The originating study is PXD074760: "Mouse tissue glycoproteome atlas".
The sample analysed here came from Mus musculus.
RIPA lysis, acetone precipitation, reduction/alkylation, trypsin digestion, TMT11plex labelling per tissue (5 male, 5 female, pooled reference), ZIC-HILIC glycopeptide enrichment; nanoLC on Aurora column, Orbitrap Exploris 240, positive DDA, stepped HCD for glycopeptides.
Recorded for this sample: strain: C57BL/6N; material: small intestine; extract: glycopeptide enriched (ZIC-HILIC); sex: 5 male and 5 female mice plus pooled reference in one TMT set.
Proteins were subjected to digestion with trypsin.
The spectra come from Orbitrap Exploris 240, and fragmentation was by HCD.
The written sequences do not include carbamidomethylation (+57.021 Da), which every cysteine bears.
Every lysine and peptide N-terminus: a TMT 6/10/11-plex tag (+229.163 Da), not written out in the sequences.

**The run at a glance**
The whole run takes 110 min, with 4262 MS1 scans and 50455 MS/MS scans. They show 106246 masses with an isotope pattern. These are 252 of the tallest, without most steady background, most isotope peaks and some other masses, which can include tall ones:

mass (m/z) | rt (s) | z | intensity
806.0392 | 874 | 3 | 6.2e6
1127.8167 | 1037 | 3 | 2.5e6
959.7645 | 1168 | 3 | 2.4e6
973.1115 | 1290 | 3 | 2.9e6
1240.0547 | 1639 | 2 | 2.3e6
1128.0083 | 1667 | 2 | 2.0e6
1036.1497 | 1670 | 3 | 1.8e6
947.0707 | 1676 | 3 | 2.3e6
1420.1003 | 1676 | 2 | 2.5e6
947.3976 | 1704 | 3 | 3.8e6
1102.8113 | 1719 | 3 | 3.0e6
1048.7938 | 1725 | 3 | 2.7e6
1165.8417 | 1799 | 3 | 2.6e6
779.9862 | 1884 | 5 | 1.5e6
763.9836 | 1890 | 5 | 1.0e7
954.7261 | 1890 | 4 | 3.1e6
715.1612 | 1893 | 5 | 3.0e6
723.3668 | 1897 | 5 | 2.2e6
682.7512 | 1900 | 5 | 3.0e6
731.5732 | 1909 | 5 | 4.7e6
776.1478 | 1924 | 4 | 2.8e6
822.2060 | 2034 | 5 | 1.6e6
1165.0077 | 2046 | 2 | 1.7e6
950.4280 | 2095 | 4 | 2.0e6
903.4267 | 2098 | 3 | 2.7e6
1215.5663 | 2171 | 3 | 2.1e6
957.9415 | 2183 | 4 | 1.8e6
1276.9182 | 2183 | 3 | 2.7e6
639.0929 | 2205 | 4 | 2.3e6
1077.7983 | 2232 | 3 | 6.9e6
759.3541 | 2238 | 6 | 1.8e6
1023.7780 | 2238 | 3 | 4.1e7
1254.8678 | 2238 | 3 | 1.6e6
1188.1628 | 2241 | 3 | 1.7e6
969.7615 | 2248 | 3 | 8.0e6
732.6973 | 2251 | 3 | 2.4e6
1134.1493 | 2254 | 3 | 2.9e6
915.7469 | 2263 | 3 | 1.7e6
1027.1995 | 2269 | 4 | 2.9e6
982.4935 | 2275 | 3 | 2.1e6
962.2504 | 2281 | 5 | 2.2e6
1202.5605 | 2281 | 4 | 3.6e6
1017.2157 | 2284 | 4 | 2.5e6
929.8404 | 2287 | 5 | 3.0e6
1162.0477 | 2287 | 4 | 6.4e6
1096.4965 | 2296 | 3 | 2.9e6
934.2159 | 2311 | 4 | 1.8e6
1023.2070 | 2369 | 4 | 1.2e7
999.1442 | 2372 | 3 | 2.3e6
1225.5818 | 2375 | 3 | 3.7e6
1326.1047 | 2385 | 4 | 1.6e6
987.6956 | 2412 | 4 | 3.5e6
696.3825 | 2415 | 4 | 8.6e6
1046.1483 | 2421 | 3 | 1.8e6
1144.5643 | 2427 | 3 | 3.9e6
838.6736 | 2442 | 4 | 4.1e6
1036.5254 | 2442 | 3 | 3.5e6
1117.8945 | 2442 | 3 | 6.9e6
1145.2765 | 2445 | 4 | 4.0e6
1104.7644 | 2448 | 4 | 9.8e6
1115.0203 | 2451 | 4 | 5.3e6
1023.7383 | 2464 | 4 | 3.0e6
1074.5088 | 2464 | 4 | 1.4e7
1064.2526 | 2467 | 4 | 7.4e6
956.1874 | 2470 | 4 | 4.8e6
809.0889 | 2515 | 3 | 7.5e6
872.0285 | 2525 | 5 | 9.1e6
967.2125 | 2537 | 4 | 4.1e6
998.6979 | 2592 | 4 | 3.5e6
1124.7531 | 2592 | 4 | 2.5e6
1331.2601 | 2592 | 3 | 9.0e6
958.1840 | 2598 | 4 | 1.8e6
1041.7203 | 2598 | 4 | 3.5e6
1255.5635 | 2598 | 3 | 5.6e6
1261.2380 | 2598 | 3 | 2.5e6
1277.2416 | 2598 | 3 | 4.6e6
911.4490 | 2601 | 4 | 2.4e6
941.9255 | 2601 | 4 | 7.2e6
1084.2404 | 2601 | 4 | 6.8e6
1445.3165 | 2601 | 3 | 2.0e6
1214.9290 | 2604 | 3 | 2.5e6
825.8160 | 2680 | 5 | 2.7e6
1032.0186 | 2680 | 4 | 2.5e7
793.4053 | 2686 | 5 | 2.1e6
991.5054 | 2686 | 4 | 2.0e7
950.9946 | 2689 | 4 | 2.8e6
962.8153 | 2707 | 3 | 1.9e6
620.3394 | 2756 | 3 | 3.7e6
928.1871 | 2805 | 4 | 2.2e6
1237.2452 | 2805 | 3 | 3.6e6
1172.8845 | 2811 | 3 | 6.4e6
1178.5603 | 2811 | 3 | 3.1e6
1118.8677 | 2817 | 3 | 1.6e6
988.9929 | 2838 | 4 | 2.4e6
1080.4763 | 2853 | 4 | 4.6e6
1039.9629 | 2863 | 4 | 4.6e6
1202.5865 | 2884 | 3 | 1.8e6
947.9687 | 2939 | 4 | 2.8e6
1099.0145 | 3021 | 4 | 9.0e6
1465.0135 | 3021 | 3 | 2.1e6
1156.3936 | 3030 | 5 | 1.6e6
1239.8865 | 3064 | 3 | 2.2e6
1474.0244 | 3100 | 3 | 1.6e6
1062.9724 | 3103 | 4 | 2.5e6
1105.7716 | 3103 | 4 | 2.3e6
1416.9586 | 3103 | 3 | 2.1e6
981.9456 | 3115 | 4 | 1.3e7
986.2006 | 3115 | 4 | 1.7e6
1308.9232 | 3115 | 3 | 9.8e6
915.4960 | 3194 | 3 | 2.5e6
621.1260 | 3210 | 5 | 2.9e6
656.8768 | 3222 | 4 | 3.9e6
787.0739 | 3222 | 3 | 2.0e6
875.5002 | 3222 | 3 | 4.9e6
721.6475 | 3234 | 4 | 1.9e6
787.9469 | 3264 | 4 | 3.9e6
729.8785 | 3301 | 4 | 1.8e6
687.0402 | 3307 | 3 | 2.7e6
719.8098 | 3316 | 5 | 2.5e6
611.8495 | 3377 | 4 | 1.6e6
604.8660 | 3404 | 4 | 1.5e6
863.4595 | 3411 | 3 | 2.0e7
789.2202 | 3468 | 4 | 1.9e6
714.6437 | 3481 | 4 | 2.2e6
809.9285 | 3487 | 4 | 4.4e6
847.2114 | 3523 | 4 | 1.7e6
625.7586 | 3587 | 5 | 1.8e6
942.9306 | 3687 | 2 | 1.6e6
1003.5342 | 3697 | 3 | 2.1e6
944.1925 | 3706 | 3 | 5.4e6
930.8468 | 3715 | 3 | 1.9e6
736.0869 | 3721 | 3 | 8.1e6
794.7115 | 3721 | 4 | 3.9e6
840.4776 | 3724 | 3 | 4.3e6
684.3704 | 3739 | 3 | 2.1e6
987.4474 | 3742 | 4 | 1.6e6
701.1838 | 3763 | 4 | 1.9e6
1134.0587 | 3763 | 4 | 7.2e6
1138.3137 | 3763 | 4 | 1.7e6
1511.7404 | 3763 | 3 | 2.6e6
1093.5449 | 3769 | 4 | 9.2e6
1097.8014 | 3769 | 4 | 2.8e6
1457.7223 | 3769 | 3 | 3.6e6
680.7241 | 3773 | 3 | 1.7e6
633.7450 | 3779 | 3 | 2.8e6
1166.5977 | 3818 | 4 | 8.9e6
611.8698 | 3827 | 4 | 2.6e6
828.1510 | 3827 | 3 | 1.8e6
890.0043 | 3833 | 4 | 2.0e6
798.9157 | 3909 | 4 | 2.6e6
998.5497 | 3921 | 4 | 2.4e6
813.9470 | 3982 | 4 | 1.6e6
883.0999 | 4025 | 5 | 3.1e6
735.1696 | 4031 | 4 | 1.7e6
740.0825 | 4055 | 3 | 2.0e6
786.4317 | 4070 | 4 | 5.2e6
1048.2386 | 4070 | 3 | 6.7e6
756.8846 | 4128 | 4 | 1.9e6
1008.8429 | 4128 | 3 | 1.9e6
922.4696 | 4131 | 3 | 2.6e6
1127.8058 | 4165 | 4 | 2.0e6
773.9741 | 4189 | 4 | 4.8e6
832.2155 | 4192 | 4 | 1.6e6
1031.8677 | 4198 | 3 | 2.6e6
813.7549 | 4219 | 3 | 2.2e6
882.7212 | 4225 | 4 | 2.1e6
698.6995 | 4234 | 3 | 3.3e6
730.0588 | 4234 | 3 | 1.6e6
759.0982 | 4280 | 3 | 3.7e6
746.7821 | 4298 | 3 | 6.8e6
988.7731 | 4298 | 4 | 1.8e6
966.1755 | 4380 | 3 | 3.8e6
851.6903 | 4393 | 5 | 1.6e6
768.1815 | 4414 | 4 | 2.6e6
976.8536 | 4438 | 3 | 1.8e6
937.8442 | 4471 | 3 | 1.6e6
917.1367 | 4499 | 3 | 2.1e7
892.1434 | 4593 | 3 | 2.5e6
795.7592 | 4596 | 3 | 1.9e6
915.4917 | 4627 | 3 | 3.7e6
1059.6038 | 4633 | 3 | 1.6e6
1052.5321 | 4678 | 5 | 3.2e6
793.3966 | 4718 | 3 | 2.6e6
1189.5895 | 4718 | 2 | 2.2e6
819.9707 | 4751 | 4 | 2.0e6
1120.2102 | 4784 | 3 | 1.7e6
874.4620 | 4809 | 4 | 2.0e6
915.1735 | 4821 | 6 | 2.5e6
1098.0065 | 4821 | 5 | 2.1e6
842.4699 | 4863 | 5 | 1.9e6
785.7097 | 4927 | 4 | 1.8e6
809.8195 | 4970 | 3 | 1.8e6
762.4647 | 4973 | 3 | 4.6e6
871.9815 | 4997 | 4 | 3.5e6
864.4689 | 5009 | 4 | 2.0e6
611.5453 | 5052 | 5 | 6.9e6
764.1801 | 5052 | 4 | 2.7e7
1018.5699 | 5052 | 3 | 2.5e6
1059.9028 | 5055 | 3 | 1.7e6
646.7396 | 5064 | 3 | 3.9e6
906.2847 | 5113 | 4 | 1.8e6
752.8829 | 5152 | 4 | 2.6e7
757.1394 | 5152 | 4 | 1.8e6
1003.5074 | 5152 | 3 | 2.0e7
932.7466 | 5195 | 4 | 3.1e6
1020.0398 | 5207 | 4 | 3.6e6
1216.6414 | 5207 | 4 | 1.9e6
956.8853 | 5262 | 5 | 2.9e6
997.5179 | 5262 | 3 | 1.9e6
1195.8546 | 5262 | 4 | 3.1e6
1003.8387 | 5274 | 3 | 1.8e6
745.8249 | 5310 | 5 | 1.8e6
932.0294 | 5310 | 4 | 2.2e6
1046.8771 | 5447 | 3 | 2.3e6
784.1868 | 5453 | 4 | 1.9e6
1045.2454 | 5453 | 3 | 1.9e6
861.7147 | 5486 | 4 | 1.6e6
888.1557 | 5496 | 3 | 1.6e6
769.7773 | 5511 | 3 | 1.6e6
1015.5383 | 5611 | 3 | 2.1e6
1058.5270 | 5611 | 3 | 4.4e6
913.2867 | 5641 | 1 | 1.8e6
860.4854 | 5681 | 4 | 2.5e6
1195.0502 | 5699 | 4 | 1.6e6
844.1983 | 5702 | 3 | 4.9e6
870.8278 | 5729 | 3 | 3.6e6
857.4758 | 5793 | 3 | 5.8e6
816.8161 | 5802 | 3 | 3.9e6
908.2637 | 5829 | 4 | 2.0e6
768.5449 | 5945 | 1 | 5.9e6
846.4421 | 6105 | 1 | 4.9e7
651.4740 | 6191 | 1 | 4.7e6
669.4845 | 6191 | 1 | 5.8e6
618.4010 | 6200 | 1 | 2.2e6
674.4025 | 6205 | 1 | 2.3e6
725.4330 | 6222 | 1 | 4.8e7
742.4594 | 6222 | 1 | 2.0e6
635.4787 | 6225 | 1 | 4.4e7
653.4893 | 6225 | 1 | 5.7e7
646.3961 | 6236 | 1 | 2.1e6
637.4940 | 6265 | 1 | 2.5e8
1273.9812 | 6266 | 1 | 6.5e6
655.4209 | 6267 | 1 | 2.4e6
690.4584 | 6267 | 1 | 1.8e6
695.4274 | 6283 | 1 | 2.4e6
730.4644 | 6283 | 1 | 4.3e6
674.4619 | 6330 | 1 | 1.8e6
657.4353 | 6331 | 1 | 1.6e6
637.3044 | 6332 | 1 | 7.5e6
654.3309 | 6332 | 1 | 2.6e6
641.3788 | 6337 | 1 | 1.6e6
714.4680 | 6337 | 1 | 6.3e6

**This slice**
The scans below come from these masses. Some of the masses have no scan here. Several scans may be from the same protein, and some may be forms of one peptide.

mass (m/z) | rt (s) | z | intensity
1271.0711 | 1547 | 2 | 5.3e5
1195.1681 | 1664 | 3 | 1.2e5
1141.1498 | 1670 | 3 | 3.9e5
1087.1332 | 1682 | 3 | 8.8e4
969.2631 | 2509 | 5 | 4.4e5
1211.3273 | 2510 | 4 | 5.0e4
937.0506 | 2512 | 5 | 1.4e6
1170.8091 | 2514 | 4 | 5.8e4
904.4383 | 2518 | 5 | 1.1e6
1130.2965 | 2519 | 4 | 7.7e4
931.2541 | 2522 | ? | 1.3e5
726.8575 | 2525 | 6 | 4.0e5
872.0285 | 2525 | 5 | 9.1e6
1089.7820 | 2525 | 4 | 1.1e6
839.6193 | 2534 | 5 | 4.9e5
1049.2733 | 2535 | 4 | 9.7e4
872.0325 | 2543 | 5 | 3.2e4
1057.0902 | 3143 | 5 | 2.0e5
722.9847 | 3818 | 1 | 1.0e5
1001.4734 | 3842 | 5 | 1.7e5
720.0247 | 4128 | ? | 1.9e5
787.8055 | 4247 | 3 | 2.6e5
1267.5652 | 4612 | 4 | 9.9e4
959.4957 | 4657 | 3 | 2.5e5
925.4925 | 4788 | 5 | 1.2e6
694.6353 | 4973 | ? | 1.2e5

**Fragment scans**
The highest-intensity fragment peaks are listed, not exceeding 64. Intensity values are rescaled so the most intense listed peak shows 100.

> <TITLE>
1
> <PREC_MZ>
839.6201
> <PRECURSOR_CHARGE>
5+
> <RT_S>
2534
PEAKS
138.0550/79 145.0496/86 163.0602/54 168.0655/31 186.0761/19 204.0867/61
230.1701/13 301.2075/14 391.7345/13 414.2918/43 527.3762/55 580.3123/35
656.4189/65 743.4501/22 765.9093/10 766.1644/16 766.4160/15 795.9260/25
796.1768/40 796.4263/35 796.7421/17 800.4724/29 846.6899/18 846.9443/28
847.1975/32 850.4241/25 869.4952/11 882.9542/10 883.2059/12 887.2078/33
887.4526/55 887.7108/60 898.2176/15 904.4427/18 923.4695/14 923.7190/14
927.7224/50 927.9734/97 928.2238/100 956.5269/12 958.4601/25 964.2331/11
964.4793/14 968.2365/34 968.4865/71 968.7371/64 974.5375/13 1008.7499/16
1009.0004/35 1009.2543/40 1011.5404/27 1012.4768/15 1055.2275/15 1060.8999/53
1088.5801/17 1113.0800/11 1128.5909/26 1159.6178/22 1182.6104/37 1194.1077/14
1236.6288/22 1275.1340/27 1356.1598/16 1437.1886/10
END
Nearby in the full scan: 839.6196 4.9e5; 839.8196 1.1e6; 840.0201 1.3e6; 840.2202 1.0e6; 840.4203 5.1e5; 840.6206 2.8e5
Peaks accounted for: ox HexNAc fragment (138.0550), ox HexNAc-2H2O (168.0655), ox HexNAc-H2O (186.0761), ox HexNAc (204.0867), whole tag (230.1701), b1 (301.2075), b2 (414.2918), b3 (527.3762), b4 (656.4189), b5 (743.4501), Y1++++ (795.9260), Y1++++ M+1 (796.1768), Y1++++ M+2 (796.4263), b6 (800.4724), Y2++++ (846.6899), Y2++++ M+1 (846.9443), Y2++++ M+2 (847.1975), b7-H2O (869.4952), Y3++++ (887.2078), Y3++++ M+1 (887.4526), Y3++++ M+2 (887.7108), Y4++++ (927.7224), Y4++++ M+1 (927.9734), Y4++++ M+2 (928.2238), b8-H2O (956.5269), Y5++++ (968.2365), Y5++++ M+1 (968.4865), Y5++++ M+2 (968.7371), b8 (974.5375), Y1+++ (1060.8999), b9 (1088.5801), Y2+++ (1128.5909), b10 (1159.6178), Y3+++ (1182.6104), Y4+++ (1236.6288)
Hits: {"AILESGSSNAPWAVKHPEEARNR plus an N-glycan near 1216 Da; its composition is open": 0.90}
Source protein: Cholinesterase (Bche, Q03311)

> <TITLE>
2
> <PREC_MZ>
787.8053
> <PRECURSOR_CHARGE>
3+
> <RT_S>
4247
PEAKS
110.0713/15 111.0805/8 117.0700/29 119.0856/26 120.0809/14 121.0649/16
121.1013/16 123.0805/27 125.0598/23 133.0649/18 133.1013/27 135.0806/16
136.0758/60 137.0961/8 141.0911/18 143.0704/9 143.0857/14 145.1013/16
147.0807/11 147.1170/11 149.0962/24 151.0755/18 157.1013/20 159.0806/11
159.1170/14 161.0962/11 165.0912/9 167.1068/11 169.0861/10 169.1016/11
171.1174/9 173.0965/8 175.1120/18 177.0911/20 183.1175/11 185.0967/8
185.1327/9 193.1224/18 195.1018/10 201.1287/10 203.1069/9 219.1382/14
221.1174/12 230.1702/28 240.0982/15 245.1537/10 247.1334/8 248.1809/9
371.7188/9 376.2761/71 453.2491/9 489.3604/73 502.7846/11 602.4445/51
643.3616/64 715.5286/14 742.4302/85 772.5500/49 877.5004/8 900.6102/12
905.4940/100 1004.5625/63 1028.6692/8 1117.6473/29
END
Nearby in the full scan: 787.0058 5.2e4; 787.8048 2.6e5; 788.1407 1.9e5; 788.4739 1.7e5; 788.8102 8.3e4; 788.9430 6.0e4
Peaks accounted for: immonium Y (136.0758), whole tag (230.1702), y1 (376.2761), y2 (489.3604), y3 (602.4445), b4 (643.3616), y4 (715.5286), b5 (742.4302), y5 (772.5500), a6 (877.5004), y6 (900.6102), b6 (905.4940), b7 (1004.5625), y7 (1028.6692), b8 (1117.6473)
Hits: {"GIQDVYVLSEQQGLLLK": 0.99}
Source protein: Major vault protein (Mvp, Q9EQK5)

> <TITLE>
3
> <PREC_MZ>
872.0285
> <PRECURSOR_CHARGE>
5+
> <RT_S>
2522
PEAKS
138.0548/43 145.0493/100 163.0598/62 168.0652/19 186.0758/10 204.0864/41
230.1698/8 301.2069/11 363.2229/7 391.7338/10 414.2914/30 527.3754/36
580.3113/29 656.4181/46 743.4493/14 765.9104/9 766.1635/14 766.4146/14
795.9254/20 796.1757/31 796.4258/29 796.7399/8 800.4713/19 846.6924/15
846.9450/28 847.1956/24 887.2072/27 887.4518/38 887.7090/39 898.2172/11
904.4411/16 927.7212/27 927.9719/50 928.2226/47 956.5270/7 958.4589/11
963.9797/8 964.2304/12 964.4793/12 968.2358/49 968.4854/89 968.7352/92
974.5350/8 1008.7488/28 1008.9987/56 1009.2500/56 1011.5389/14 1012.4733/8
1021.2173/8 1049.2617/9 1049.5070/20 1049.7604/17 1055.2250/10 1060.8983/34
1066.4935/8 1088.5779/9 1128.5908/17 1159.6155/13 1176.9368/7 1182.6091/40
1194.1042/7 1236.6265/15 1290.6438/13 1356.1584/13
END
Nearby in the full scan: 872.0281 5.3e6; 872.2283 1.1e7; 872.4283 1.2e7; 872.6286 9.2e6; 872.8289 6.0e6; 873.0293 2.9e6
Peaks accounted for: ox HexNAc fragment (138.0548), ox HexNAc-2H2O (168.0652), ox HexNAc-H2O (186.0758), ox HexNAc (204.0864), whole tag (230.1698), b1 (301.2069), b2 (414.2914), b3 (527.3754), b4 (656.4181), b5 (743.4493), Y1++++ (795.9254), Y1++++ M+1 (796.1757), Y1++++ M+2 (796.4258), b6 (800.4713), Y2++++ (846.6924), Y2++++ M+1 (846.9450), Y2++++ M+2 (847.1956), Y3++++ (887.2072), Y3++++ M+1 (887.4518), Y3++++ M+2 (887.7090), Y4++++ (927.7212), Y4++++ M+1 (927.9719), Y4++++ M+2 (928.2226), b8-H2O (956.5270), Y5++++ (968.2358), Y5++++ M+1 (968.4854), Y5++++ M+2 (968.7352), b8 (974.5350), Y1+++ (1060.8983), b9 (1088.5779), Y2+++ (1128.5908), b10 (1159.6155), Y3+++ (1182.6091), Y4+++ (1236.6265), Y5+++ (1290.6438)
Hits: {"AILESGSSNAPWAVKHPEEARNR with an N-glycan of about 1379 Da, composition not settled": 0.90}
Source protein: Cholinesterase (Bche, Q03311)

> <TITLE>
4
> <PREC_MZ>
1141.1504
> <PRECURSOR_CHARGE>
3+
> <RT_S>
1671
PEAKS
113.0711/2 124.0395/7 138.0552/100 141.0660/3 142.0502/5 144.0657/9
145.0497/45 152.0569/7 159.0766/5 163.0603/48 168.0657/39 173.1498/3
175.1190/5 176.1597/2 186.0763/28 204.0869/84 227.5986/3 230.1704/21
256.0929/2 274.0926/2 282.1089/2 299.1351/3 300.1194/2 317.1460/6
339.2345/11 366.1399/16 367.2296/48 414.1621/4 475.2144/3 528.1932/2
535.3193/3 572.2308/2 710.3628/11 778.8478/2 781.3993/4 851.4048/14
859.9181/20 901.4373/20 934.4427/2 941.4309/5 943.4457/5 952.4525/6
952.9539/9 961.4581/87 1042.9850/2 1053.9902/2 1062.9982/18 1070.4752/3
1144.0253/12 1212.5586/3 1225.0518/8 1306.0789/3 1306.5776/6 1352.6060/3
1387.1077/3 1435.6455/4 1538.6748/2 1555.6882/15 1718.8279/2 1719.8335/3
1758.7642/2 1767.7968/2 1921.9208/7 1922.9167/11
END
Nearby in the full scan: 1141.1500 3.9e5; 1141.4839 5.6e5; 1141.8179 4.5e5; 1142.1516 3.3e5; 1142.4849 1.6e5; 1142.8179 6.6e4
Peaks accounted for: ox HexNAc fragment (138.0552), ox HexNAc fragment (144.0657), ox HexNAc-2H2O (168.0657), y1 (175.1190), ox HexNAc-H2O (186.0763), ox HexNAc (204.0869), whole tag (230.1704), a1 (339.2345), ox HexHexNAc (366.1399), b1 (367.2296), ox Hex2HexNAc (528.1932), b3 (535.3193), y5 (710.3628), y6 (781.3993), Y0++ (859.9181), y7 (941.4309), Y1++ (961.4581), Y2++ (1062.9982), y8 (1070.4752), Y3++ (1144.0253), Y4++ (1225.0518), Y5++ (1306.0789), Y5++ M+1 (1306.5776), y11 (1352.6060), Y0 (1718.8279), Y0 M+1 (1719.8335), Y1 (1921.9208), Y1 M+1 (1922.9167)
Hits: {"HPANECAPYQFR plus an N-glycan near 1703 Da; its composition is open": 0.90}
Source protein: Cell cycle control protein 50B (Tmem30b, Q8BHG3)

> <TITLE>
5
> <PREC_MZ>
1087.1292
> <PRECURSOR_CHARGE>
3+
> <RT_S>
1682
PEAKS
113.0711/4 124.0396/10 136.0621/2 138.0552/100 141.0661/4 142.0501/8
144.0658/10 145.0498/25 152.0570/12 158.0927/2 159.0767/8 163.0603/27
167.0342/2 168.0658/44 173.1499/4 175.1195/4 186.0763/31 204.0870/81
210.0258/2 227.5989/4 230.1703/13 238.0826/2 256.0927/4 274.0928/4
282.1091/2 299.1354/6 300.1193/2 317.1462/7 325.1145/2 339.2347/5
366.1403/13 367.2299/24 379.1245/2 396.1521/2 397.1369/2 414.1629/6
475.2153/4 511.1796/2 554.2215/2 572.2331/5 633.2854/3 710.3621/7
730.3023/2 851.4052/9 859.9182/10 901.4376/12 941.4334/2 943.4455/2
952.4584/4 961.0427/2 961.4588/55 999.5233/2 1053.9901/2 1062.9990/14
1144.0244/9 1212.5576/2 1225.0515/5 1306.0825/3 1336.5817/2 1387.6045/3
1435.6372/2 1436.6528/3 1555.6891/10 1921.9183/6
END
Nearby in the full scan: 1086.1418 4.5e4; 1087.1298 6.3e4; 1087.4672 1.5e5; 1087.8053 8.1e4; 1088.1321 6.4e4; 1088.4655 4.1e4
Peaks accounted for: ox HexNAc fragment (138.0552), ox HexNAc fragment (144.0658), y1-NH3 (158.0927), ox HexNAc-2H2O (168.0658), y1 (175.1195), ox HexNAc-H2O (186.0763), ox HexNAc (204.0870), whole tag (230.1703), a1 (339.2347), ox HexHexNAc (366.1403), b1 (367.2299), y5 (710.3621), Y0++ (859.9182), y7 (941.4334), Y1++ (961.4588), Y2++ (1062.9990), Y3++ (1144.0244), Y4++ (1225.0515), Y5++ (1306.0825), Y1 (1921.9183)
Hits: {"HPANECAPYQFR with an N-glycan of about 1541 Da, composition not settled": 0.90}
Source protein: Cell cycle control protein 50B (Tmem30b, Q8BHG3)

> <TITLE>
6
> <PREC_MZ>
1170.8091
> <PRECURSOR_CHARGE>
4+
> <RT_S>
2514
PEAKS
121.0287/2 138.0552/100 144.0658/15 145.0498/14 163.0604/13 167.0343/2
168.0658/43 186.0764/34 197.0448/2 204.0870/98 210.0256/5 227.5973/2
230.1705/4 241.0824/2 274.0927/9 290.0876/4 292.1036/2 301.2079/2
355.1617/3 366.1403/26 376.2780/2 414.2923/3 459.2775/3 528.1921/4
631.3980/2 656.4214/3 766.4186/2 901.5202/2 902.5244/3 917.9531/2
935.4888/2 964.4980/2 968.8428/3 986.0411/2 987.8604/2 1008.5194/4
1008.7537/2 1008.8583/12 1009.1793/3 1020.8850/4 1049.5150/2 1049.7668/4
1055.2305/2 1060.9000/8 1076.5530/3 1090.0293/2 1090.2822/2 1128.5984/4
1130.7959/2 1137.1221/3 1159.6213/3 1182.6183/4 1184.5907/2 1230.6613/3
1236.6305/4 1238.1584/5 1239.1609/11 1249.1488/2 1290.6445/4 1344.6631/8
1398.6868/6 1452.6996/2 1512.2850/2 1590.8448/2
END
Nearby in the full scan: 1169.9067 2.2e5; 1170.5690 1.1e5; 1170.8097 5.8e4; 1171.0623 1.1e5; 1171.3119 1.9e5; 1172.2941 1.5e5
Peaks accounted for: no ion series assigned
Hits: not identified

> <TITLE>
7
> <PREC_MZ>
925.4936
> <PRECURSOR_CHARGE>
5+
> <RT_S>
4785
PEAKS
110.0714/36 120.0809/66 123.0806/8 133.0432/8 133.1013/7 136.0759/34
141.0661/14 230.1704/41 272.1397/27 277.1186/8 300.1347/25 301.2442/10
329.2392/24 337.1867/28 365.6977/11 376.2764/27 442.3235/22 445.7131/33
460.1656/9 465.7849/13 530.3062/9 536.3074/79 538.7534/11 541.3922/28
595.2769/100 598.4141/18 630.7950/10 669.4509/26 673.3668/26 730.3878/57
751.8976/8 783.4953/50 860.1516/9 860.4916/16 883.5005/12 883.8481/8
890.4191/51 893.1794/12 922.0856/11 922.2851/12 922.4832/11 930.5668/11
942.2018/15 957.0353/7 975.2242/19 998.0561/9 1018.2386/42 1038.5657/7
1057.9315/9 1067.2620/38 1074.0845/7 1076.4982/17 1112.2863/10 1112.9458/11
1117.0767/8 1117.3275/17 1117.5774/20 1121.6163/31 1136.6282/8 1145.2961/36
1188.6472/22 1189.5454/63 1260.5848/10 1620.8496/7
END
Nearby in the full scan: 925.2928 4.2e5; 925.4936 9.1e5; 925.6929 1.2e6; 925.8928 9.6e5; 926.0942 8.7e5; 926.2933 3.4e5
Peaks accounted for: immonium H (110.0714), immonium F (120.0809), immonium C(cam) (133.0432), immonium Y (136.0759), whole tag (230.1704), y3++ (337.1867), y4++ (365.6977), y1 (376.2764), y5++ (445.7131), y2 (536.3074), y6++ (538.7534), y3 (673.3668), y4 (730.3878), y5 (890.4191), y6 (1076.4982)
Hits: {"QGLYELSANNFELHVSQGNHFIKFFAPWCGHCK": 0.60}
Source protein: Thioredoxin domain-containing protein 5 (Txndc5, Q91W90), if the peptide is right

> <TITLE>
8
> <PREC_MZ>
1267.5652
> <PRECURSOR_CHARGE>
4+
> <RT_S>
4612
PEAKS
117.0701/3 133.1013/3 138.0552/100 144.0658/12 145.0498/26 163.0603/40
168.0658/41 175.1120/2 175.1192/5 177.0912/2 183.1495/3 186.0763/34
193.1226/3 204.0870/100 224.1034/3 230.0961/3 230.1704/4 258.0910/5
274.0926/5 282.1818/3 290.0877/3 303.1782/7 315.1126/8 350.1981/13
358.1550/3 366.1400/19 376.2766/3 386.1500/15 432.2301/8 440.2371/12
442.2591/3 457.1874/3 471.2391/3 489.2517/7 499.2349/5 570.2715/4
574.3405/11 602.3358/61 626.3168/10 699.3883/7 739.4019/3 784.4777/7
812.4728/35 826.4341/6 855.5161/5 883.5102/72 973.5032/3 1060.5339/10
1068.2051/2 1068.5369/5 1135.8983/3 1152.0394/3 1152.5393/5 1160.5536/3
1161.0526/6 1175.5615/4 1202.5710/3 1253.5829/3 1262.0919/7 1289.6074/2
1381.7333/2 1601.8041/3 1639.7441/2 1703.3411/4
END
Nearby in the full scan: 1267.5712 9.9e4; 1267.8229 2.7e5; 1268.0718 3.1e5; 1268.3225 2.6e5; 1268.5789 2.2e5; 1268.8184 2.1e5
Peaks accounted for: ox HexNAc fragment (138.0552), ox HexNAc fragment (144.0658), ox HexNAc-2H2O (168.0658), y1 (175.1192), ox HexNAc-H2O (186.0763), ox HexNAc (204.0870), internal PC-CO (230.0961), whole tag (230.1704), internal PC (258.0910), internal PIA (282.1818), y2 (303.1782), internal PCG (315.1126), ox HexHexNAc (366.1400), internal APCG (386.1500), b2 (432.2301), y3 (440.2371), b3-H2O (471.2391), b3 (489.2517), internal PCGAI (499.2349), internal PCGAIA (570.2715), a4 (574.3405), b4 (602.3358), y4 (626.3168), b5 (699.3883), y5 (739.4019), a6 (784.4777), b6 (812.4728), y6 (826.4341), a7 (855.5161), b7 (883.5102), y7 (973.5032), y8 (1060.5339), Y0+++ (1068.2051), Y0+++ M+1 (1068.5369), Y1+++ (1135.8983), y20-NH3++ (1152.0394), y20-NH3++ M+1 (1152.5393), y20++ (1160.5536), y20++ M+1 (1161.0526), y9 (1175.5615), y10 (1289.6074), b12 (1381.7333), Y0++ (1601.8041), Y1++ (1703.3411)
Hits: {"SDGLPIAPCGAIANSLFNDSFSLWHQR, glycosylated (about 1865 Da of glycan, composition uncertain)": 0.90}
Source protein: Cell cycle control protein 50B (Tmem30b, Q8BHG3)

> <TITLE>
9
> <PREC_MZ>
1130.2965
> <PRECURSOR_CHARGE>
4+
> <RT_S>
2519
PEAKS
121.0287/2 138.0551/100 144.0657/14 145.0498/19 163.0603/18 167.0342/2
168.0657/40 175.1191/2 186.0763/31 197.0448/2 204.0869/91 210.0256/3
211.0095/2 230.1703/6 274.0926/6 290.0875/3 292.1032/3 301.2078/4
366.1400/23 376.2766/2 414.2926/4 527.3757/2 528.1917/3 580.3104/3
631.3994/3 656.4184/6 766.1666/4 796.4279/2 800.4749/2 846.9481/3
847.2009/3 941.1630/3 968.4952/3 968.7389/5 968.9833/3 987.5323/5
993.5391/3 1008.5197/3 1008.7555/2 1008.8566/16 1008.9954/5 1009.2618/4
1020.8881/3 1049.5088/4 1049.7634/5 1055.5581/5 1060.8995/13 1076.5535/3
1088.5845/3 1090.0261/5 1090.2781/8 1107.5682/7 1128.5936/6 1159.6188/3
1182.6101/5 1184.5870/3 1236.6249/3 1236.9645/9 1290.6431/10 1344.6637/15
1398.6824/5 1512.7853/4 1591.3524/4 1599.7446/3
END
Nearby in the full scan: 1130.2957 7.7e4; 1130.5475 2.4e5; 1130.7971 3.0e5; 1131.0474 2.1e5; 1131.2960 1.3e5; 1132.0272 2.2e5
Peaks accounted for: ox HexNAc fragment (138.0551), ox HexNAc fragment (144.0657), ox HexNAc-2H2O (168.0657), y1 (175.1191), ox HexNAc-H2O (186.0763), ox HexNAc (204.0869), whole tag (230.1703), b1 (301.2078), ox HexHexNAc (366.1400), b2 (414.2926), b3 (527.3757), ox Hex2HexNAc (528.1917), b4 (656.4184), b6 (800.4749), y15-H2O++ (993.5391), Y1+++ (1060.8995), b9 (1088.5845), Y2+++ (1128.5936), b10 (1159.6188), Y3+++ (1182.6101), Y4+++ (1236.6249), Y4+++ M+1 (1236.9645), Y5+++ (1290.6431)
Hits: {"AILESGSSNAPWAVKHPEEARNR with an N-glycan of about 1541 Da, composition not settled": 0.90}
Source protein: Cholinesterase (Bche, Q03311)

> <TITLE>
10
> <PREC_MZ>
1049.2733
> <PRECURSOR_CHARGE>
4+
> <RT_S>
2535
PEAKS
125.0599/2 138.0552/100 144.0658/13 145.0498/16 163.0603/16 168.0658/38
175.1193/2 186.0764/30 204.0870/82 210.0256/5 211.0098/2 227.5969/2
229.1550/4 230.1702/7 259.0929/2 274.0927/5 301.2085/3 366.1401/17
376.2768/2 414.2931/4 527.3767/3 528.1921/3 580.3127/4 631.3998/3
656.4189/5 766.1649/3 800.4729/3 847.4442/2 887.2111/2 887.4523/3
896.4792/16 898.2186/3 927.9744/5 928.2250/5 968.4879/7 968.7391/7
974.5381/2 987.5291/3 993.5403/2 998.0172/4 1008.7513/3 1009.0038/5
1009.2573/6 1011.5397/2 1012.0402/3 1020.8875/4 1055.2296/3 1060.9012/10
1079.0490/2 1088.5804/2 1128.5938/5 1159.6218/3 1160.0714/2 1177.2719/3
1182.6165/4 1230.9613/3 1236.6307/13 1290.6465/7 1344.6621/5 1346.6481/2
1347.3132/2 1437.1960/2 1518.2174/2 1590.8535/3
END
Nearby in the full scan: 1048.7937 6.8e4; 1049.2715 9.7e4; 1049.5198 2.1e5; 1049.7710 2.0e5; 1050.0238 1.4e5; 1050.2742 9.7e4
Peaks accounted for: ox HexNAc fragment (138.0552), ox HexNAc fragment (144.0658), ox HexNAc-2H2O (168.0658), y1 (175.1193), ox HexNAc-H2O (186.0764), ox HexNAc (204.0870), whole tag (230.1702), internal EE (259.0929), b1 (301.2085), ox HexHexNAc (366.1401), b2 (414.2931), b3 (527.3767), ox Hex2HexNAc (528.1921), b4 (656.4189), b6 (800.4729), Y3++++ (887.2111), b8 (974.5381), y15-H2O++ (993.5403), Y1+++ (1060.9012), b9 (1088.5804), Y2+++ (1128.5938), b10 (1159.6218), Y3+++ (1182.6165), Y4+++ (1236.6307), Y5+++ (1290.6465), Y1++ (1590.8535)
Hits: {"AILESGSSNAPWAVKHPEEARNR carrying about 1216 Da of N-glycan of unsettled composition": 0.90}
Source protein: Cholinesterase (Bche, Q03311)

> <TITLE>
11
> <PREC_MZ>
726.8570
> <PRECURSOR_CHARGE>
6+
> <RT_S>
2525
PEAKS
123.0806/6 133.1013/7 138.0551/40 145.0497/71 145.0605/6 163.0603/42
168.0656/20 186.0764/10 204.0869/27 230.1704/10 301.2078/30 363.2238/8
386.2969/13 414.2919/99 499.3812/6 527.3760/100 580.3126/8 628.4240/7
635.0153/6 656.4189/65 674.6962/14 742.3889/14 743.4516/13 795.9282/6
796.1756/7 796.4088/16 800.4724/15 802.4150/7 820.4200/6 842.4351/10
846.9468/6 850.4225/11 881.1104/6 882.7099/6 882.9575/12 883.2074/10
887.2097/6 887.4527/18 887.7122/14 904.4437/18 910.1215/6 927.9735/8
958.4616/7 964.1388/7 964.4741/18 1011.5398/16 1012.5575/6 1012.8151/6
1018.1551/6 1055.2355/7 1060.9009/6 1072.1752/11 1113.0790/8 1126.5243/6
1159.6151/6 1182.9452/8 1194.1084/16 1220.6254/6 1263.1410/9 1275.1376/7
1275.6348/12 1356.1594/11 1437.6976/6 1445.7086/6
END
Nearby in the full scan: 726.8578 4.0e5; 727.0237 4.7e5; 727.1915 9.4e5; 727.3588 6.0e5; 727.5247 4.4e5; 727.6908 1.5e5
Peaks accounted for: ox HexNAc fragment (138.0551), internal SG (145.0605), ox HexNAc-2H2O (168.0656), ox HexNAc-H2O (186.0764), ox HexNAc (204.0869), whole tag (230.1704), b1 (301.2078), a2 (386.2969), b2 (414.2919), a3 (499.3812), b3 (527.3760), a4 (628.4240), b4 (656.4189), b5 (743.4516), Y1++++ (795.9282), Y1++++ M+1 (796.1756), b6 (800.4724), Y3++++ (887.2097), Y3++++ M+1 (887.4527), Y1+++ (1060.9009), b10 (1159.6151)
Hits: {"AILESGSSNAPWAVKHPEEARN(HexNAc2Hex6)R": 0.90}
Source protein: Cholinesterase (Bche, Q03311)

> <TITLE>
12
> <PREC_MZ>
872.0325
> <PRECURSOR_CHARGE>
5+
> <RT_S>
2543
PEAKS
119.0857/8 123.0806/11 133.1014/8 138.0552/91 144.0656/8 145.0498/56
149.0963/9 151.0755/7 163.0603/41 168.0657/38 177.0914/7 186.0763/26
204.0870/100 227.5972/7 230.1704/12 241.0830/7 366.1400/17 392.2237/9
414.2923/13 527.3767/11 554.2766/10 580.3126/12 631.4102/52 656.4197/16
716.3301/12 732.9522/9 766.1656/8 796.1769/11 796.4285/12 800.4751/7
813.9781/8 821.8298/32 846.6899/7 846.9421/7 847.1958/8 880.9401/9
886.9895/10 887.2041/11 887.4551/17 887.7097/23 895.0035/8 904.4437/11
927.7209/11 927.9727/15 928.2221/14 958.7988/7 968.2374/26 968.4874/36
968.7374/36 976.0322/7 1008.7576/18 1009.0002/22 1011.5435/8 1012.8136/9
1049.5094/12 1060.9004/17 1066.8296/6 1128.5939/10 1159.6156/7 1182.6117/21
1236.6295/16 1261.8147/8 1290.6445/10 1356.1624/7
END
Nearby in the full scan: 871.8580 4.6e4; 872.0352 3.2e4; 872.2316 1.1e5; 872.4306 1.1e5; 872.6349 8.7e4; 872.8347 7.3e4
Peaks accounted for: ox HexNAc fragment (138.0552), ox HexNAc fragment (144.0656), ox HexNAc-2H2O (168.0657), ox HexNAc-H2O (186.0763), ox HexNAc (204.0870), whole tag (230.1704), ox HexHexNAc (366.1400), b2 (414.2923), b3 (527.3767), b4 (656.4197), b6 (800.4751), Y2++++ (846.6899), Y2++++ M+1 (846.9421), Y2++++ M+2 (847.1958), Y3++++ (887.2041), Y3++++ M+1 (887.4551), Y3++++ M+2 (887.7097), Y4++++ (927.7209), Y4++++ M+1 (927.9727), Y4++++ M+2 (928.2221), Y5++++ (968.2374), Y5++++ M+1 (968.4874), Y5++++ M+2 (968.7374), Y1+++ (1060.9004), Y2+++ (1128.5939), b10 (1159.6156), Y3+++ (1182.6117), Y4+++ (1236.6295), Y5+++ (1290.6445)
Hits: {"AILESGSSNAPWAVKHPEEARNR carrying about 1379 Da of N-glycan of unsettled composition": 0.90}
Source protein: Cholinesterase (Bche, Q03311)

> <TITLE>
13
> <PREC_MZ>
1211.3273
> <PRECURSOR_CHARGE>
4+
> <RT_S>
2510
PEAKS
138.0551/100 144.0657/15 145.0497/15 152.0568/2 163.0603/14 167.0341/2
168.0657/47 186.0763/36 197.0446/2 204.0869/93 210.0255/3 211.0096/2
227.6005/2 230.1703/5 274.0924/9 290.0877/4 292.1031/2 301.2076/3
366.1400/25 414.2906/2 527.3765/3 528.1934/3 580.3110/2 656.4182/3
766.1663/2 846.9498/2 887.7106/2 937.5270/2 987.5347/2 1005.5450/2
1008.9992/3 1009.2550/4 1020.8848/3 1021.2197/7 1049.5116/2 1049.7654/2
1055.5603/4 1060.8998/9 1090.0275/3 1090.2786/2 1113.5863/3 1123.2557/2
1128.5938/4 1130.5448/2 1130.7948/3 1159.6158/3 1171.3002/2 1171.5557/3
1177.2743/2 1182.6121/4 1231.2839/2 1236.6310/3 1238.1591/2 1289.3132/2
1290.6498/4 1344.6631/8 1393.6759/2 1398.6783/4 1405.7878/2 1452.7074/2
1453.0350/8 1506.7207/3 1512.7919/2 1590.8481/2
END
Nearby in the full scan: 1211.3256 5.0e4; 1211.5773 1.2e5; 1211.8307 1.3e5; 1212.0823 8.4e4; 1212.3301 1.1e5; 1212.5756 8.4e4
Peaks accounted for: ox HexNAc fragment (138.0551), ox HexNAc fragment (144.0657), ox HexNAc-2H2O (168.0657), ox HexNAc-H2O (186.0763), ox HexNAc (204.0869), whole tag (230.1703), b1 (301.2076), ox HexHexNAc (366.1400), b2 (414.2906), b3 (527.3765), ox Hex2HexNAc (528.1934), b4 (656.4182), Y1+++ (1060.8998), Y2+++ (1128.5938), b10 (1159.6158), Y3+++ (1182.6121), Y4+++ (1236.6310), Y5+++ (1290.6498), Y1++ (1590.8481)
Hits: {"AILESGSSNAPWAVKHPEEARNR, glycosylated (about 1865 Da of glycan, composition uncertain)": 0.90}
Source protein: Cholinesterase (Bche, Q03311)

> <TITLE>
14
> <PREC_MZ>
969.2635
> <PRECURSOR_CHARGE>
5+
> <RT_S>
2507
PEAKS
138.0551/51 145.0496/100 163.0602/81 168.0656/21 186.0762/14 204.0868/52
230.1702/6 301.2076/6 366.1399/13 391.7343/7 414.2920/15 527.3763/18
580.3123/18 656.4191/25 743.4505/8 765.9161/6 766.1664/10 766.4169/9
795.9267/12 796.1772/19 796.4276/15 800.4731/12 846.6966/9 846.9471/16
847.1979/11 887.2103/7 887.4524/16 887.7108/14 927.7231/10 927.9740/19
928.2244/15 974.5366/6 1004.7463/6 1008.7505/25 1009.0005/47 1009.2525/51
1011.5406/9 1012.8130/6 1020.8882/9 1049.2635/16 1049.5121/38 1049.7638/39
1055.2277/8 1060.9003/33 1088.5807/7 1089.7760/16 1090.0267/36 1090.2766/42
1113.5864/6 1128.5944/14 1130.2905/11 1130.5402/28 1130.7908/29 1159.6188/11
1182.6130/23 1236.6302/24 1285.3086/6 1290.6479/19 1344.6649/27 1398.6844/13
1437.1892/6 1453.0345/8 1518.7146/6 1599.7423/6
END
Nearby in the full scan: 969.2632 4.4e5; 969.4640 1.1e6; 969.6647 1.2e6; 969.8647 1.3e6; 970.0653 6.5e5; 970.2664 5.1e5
Peaks accounted for: ox HexNAc fragment (138.0551), ox HexNAc-2H2O (168.0656), ox HexNAc-H2O (186.0762), ox HexNAc (204.0868), whole tag (230.1702), b1 (301.2076), ox HexHexNAc (366.1399), b2 (414.2920), b3 (527.3763), b4 (656.4191), b5 (743.4505), Y1++++ (795.9267), Y1++++ M+1 (796.1772), Y1++++ M+2 (796.4276), b6 (800.4731), Y2++++ (846.6966), Y2++++ M+1 (846.9471), Y2++++ M+2 (847.1979), Y3++++ (887.2103), Y4++++ (927.7231), Y4++++ M+1 (927.9740), Y4++++ M+2 (928.2244), b8 (974.5366), Y1+++ (1060.9003), b9 (1088.5807), Y2+++ (1128.5944), b10 (1159.6188), Y3+++ (1182.6130), Y4+++ (1236.6302), Y5+++ (1290.6479)
Hits: {"AILESGSSNAPWAVKHPEEARNR plus an N-glycan near 1865 Da; its composition is open": 0.90}
Source protein: Cholinesterase (Bche, Q03311)

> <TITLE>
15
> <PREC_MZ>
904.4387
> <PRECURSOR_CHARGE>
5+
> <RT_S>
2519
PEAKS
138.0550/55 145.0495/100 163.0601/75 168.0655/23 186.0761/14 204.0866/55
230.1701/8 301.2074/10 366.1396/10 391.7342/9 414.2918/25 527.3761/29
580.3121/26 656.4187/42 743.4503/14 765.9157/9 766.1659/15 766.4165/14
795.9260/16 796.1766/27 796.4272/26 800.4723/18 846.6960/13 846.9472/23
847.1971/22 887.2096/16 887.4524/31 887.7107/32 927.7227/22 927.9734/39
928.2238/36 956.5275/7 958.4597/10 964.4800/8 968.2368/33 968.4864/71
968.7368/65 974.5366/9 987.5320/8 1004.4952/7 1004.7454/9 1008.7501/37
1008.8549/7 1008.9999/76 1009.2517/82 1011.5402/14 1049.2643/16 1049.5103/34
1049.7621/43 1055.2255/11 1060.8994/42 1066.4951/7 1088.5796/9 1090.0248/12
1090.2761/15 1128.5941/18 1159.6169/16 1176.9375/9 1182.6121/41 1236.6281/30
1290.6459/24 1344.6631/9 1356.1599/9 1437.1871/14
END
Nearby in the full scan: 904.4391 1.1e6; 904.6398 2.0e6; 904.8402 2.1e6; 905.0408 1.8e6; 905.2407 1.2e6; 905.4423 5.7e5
Peaks accounted for: ox HexNAc fragment (138.0550), ox HexNAc-2H2O (168.0655), ox HexNAc-H2O (186.0761), ox HexNAc (204.0866), whole tag (230.1701), b1 (301.2074), ox HexHexNAc (366.1396), b2 (414.2918), b3 (527.3761), b4 (656.4187), b5 (743.4503), Y1++++ (795.9260), Y1++++ M+1 (796.1766), Y1++++ M+2 (796.4272), b6 (800.4723), Y2++++ (846.6960), Y2++++ M+1 (846.9472), Y2++++ M+2 (847.1971), Y3++++ (887.2096), Y3++++ M+1 (887.4524), Y3++++ M+2 (887.7107), Y4++++ (927.7227), Y4++++ M+1 (927.9734), Y4++++ M+2 (928.2238), b8-H2O (956.5275), Y5++++ (968.2368), Y5++++ M+1 (968.4864), Y5++++ M+2 (968.7368), b8 (974.5366), Y1+++ (1060.8994), b9 (1088.5796), Y2+++ (1128.5941), b10 (1159.6169), Y3+++ (1182.6121), Y4+++ (1236.6281), Y5+++ (1290.6459)
Hits: {"AILESGSSNAPWAVKHPEEARNR carrying about 1541 Da of N-glycan of unsettled composition": 0.90}
Source protein: Cholinesterase (Bche, Q03311)

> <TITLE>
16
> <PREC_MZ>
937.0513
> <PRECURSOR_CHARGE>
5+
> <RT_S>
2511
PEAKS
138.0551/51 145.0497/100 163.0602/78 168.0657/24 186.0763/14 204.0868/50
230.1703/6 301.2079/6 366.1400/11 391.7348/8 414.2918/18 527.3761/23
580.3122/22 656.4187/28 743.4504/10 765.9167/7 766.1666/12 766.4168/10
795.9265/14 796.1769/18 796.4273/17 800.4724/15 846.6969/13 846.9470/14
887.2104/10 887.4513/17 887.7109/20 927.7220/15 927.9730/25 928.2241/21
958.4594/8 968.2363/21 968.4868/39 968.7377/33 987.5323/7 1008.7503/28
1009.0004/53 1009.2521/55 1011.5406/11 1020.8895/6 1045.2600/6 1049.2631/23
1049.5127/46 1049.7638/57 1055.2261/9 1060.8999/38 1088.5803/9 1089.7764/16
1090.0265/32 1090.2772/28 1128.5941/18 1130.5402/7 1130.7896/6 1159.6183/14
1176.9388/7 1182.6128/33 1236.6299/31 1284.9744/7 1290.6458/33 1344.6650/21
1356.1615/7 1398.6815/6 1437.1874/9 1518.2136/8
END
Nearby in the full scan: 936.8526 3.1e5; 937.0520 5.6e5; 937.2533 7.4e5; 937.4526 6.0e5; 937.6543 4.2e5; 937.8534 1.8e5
Peaks accounted for: ox HexNAc fragment (138.0551), ox HexNAc-2H2O (168.0657), ox HexNAc-H2O (186.0763), ox HexNAc (204.0868), whole tag (230.1703), b1 (301.2079), ox HexHexNAc (366.1400), b2 (414.2918), b3 (527.3761), b4 (656.4187), b5 (743.4504), Y1++++ (795.9265), Y1++++ M+1 (796.1769), Y1++++ M+2 (796.4273), b6 (800.4724), Y2++++ (846.6969), Y2++++ M+1 (846.9470), Y3++++ (887.2104), Y4++++ (927.7220), Y4++++ M+1 (927.9730), Y4++++ M+2 (928.2241), Y5++++ (968.2363), Y5++++ M+1 (968.4868), Y5++++ M+2 (968.7377), Y1+++ (1060.8999), b9 (1088.5803), Y2+++ (1128.5941), b10 (1159.6183), Y3+++ (1182.6128), Y4+++ (1236.6299), Y5+++ (1290.6458)
Hits: {"AILESGSSNAPWAVKHPEEARNR, glycosylated (about 1703 Da of glycan, composition uncertain), taking the precursor as the M+1 isotope peak": 0.90}
Source protein: Cholinesterase (Bche, Q03311)

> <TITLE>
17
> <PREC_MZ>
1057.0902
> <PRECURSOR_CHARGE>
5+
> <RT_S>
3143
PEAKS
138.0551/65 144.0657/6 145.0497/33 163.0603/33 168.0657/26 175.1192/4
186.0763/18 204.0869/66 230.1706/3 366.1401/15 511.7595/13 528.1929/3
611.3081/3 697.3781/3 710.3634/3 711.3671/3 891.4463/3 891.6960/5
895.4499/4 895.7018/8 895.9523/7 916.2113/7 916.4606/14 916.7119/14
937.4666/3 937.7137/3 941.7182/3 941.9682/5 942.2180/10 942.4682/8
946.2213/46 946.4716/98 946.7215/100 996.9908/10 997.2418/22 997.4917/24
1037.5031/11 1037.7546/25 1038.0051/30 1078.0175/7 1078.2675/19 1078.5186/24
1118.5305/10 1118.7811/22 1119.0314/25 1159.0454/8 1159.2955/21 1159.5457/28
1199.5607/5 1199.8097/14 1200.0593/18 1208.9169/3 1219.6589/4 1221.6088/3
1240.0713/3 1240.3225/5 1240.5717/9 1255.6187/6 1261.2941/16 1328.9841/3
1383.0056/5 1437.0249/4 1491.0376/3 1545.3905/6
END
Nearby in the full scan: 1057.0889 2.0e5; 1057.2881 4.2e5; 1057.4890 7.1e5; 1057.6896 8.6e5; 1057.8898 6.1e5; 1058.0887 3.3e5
Peaks accounted for: ox HexNAc fragment (138.0551), ox HexNAc fragment (144.0657), ox HexNAc-2H2O (168.0657), y1 (175.1192), ox HexNAc-H2O (186.0763), ox HexNAc (204.0869), whole tag (230.1706), ox HexHexNAc (366.1401), b7++ (511.7595), ox Hex2HexNAc (528.1929), b9++ (611.3081), b18+++ (697.3781), y5 (710.3634), b11++ (711.3671), y24+++ (891.4463), Y0++++ (895.4499), Y0++++ M+1 (895.7018), Y0++++ M+2 (895.9523), Y1++++ (946.2213), Y1++++ M+1 (946.4716), Y1++++ M+2 (946.7215), Y2++++ (996.9908), Y2++++ M+1 (997.2418), Y2++++ M+2 (997.4917), Y3++++ (1037.5031), Y3++++ M+1 (1037.7546), Y3++++ M+2 (1038.0051), Y4++++ (1078.0175), Y4++++ M+1 (1078.2675), Y4++++ M+2 (1078.5186), Y5++++ (1118.5305), Y5++++ M+1 (1118.7811), Y5++++ M+2 (1119.0314), b9 (1221.6088), Y1+++ (1261.2941), Y2+++ (1328.9841), Y3+++ (1383.0056), Y4+++ (1437.0249), Y5+++ (1491.0376)
Hits: {"YGVSRDDAQLSGLASALRHPANECAPYQFR carrying about 1703 Da of N-glycan of unsettled composition": 0.90}
Source protein: Cell cycle control protein 50B (Tmem30b, Q8BHG3)

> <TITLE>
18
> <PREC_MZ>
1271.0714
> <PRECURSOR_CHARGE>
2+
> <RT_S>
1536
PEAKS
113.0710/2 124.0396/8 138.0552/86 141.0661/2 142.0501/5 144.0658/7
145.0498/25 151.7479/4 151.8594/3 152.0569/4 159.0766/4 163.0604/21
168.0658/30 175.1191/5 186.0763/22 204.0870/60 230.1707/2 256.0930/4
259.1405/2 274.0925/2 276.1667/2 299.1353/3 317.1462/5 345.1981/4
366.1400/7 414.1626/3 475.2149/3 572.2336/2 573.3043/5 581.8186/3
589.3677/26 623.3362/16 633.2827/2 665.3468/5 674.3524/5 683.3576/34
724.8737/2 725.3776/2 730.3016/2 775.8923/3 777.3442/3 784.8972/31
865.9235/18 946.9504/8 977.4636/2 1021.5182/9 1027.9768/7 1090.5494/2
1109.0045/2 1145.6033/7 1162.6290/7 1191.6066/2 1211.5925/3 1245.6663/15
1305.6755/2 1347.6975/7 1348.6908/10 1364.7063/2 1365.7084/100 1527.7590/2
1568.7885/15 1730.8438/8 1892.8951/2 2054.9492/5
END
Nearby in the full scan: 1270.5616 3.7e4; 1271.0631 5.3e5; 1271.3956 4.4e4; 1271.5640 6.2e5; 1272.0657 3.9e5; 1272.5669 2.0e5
Peaks accounted for: ox HexNAc fragment (138.0552), ox HexNAc fragment (144.0658), ox HexNAc-2H2O (168.0658), y1 (175.1191), ox HexNAc-H2O (186.0763), ox HexNAc (204.0870), whole tag (230.1707), y2-NH3 (259.1405), y2 (276.1667), b1 (345.1981), ox HexHexNAc (366.1400), Y0++ (581.8186), y5 (589.3677), Y1++ (683.3576), Y2++ (784.8972), Y3++ (865.9235), Y4++ (946.9504), Y5++ (1027.9768), Y0 (1162.6290), Y1 (1365.7084), Y2 (1568.7885), Y3 (1730.8438), Y4 (1892.8951), Y5 (2054.9492)
Hits: {"DNDSLITR carrying about 1379 Da of N-glycan of unsettled composition": 0.90}
Source protein: Cholinesterase (Bche, Q03311)

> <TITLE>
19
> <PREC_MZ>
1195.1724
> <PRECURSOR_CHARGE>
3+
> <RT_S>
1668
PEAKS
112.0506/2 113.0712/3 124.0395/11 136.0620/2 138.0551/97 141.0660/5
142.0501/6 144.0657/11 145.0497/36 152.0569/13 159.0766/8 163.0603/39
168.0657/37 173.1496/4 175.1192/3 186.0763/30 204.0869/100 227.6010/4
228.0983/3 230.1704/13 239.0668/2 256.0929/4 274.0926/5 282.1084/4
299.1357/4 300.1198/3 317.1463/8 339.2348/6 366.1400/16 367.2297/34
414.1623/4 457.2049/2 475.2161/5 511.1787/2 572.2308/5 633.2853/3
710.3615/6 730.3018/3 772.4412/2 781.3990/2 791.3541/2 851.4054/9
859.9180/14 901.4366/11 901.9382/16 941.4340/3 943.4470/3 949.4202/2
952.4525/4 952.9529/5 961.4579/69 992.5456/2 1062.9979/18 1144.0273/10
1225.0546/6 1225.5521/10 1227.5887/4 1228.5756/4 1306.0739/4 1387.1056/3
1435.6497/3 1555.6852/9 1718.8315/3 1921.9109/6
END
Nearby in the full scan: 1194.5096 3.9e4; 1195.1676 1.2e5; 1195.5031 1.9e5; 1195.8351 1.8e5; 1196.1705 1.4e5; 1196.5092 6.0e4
Peaks accounted for: ox HexNAc fragment (138.0551), ox HexNAc fragment (144.0657), ox HexNAc-2H2O (168.0657), y1 (175.1192), ox HexNAc-H2O (186.0763), ox HexNAc (204.0869), whole tag (230.1704), a1 (339.2348), ox HexHexNAc (366.1400), b1 (367.2297), y5 (710.3615), y6 (781.3990), Y0++ (859.9180), y7 (941.4340), Y1++ (961.4579), Y2++ (1062.9979), Y3++ (1144.0273), Y4++ (1225.0546), Y4++ M+1 (1225.5521), Y5++ (1306.0739), Y0 (1718.8315), Y1 (1921.9109)
Hits: {"HPANECAPYQFR carrying about 1865 Da of N-glycan of unsettled composition": 0.90}
Source protein: Cell cycle control protein 50B (Tmem30b, Q8BHG3)

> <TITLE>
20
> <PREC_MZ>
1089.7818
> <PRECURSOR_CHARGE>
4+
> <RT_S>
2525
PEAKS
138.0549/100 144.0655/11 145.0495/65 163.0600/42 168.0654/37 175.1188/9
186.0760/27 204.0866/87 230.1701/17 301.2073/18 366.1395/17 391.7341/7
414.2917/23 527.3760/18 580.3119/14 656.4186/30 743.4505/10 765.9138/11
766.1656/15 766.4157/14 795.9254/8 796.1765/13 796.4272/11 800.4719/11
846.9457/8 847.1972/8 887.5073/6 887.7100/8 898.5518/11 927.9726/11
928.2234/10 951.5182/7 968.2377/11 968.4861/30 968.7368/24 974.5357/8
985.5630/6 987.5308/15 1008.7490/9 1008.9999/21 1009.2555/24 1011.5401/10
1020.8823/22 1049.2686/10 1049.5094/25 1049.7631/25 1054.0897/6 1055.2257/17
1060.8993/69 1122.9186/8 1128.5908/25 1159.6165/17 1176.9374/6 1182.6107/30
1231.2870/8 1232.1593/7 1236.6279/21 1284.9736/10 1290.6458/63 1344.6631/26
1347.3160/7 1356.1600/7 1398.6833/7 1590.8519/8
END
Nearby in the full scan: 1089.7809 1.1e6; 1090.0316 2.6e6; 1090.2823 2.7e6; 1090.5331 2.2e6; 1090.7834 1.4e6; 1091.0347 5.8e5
Peaks accounted for: ox HexNAc fragment (138.0549), ox HexNAc fragment (144.0655), ox HexNAc-2H2O (168.0654), y1 (175.1188), ox HexNAc-H2O (186.0760), ox HexNAc (204.0866), whole tag (230.1701), b1 (301.2073), ox HexHexNAc (366.1395), b2 (414.2917), b3 (527.3760), b4 (656.4186), b5 (743.4505), Y1++++ (795.9254), Y1++++ M+1 (796.1765), Y1++++ M+2 (796.4272), b6 (800.4719), b7 (887.5073), Y5++++ (968.2377), Y5++++ M+1 (968.4861), Y5++++ M+2 (968.7368), b8 (974.5357), b15++ (985.5630), b16++ (1054.0897), Y1+++ (1060.8993), Y2+++ (1128.5908), b10 (1159.6165), Y3+++ (1182.6107), Y4+++ (1236.6279), Y5+++ (1290.6458), Y1++ (1590.8519)
Hits: {"AILESGSSNAPWAVKHPEEARN(HexNAc2Hex6)R": 0.90}
Source protein: Cholinesterase (Bche, Q03311)

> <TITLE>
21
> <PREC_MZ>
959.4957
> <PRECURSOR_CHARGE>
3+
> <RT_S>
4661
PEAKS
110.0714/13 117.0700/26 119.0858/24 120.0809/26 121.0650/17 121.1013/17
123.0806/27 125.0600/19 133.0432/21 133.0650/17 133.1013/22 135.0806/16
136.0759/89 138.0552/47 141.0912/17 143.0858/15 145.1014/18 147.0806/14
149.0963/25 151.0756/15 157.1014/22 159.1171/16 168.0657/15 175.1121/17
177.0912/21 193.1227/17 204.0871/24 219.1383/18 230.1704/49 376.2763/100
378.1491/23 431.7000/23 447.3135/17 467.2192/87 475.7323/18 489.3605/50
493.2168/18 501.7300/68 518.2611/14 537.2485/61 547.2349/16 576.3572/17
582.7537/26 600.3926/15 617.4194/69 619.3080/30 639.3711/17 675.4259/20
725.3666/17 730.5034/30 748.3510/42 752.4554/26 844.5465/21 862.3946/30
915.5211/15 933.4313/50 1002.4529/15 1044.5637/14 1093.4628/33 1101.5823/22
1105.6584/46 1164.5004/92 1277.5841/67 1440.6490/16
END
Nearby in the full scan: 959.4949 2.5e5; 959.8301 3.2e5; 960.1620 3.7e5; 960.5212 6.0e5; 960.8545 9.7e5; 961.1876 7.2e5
Peaks accounted for: immonium F (120.0809), immonium C(cam) (133.0432), immonium Y (136.0759), whole tag (230.1704), y1 (376.2763), y2 (489.3605), b3 (518.2611), y3-NH3 (600.3926), y3 (617.4194), b4 (619.3080), y4 (730.5034), b5 (748.3510), y5 (844.5465), b6 (862.3946), b7 (933.4313), b8 (1093.4628), y7 (1105.6584), b9 (1164.5004), b10 (1277.5841), b11 (1440.6490)
Hits: {"GCATENACALYMTVFNNIQIK": 0.99}
Source protein: EP1 (Lypd8l, Q6YI28)

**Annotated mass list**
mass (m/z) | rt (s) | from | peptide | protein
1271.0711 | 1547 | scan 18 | DNDSLITR with an N-glycan of about 1379 Da, composition not settled | Bche
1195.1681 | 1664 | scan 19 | HPANECAPYQFR, glycosylated (about 1865 Da of glycan, composition uncertain) | Tmem30b
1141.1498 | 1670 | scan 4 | HPANECAPYQFR, glycosylated (about 1703 Da of glycan, composition uncertain) | Tmem30b
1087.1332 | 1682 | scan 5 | HPANECAPYQFR with an N-glycan of about 1541 Da, composition not settled | Tmem30b
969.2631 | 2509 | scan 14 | AILESGSSNAPWAVKHPEEARNR carrying about 1865 Da of N-glycan of unsettled composition | Bche
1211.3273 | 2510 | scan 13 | AILESGSSNAPWAVKHPEEARNR with an N-glycan of about 1865 Da, composition not settled | Bche
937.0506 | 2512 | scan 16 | AILESGSSNAPWAVKHPEEARNR, glycosylated (about 1703 Da of glycan, composition uncertain), taking the precursor as the M+1 isotope peak | Bche
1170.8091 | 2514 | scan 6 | not assigned | -
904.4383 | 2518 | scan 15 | AILESGSSNAPWAVKHPEEARNR carrying about 1541 Da of N-glycan of unsettled composition | Bche
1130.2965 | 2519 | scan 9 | AILESGSSNAPWAVKHPEEARNR plus an N-glycan near 1541 Da; its composition is open | Bche
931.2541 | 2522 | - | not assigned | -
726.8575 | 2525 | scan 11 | AILESGSSNAPWAVKHPEEARN(HexNAc2Hex6)R | Bche
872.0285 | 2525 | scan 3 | AILESGSSNAPWAVKHPEEARNR plus an N-glycan near 1379 Da; its composition is open | Bche
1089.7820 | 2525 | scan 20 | AILESGSSNAPWAVKHPEEARN(HexNAc2Hex6)R | Bche
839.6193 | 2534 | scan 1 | AILESGSSNAPWAVKHPEEARNR, glycosylated (about 1216 Da of glycan, composition uncertain) | Bche
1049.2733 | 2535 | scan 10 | AILESGSSNAPWAVKHPEEARNR with an N-glycan of about 1216 Da, composition not settled | Bche
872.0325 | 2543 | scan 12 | AILESGSSNAPWAVKHPEEARNR, glycosylated (about 1379 Da of glycan, composition uncertain) | Bche
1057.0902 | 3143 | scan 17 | YGVSRDDAQLSGLASALRHPANECAPYQFR carrying about 1703 Da of N-glycan of unsettled composition | Tmem30b
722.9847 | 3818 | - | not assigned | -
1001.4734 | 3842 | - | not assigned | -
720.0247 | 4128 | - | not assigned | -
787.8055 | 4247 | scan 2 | GIQDVYVLSEQQGLLLK | Mvp
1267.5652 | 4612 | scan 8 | SDGLPIAPCGAIANSLFNDSFSLWHQR plus an N-glycan near 1865 Da; its composition is open | Tmem30b
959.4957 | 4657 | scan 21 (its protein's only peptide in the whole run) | GCATENACALYMTVFNNIQIK | Lypd8l (rests on one peptide)
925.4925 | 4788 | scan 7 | QGLYELSANNFELHVSQGNHFIKFFAPWCGHCK (uncertain) | Txndc5, if the peptide is right
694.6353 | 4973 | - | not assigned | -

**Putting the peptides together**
- Scans 1, 3, 9, 10, 11, 12, 13, 14, 15, 16, 18 and 20: 2 peptides of Cholinesterase (Bche, Q03311). These scans cover residues 249-271 and 369-376 of its 603 residues.
- Scans 4, 5, 8, 17 and 19: 3 peptides of Cell cycle control protein 50B (Tmem30b, Q8BHG3). These scans cover residues 124-180 of its 353 residues.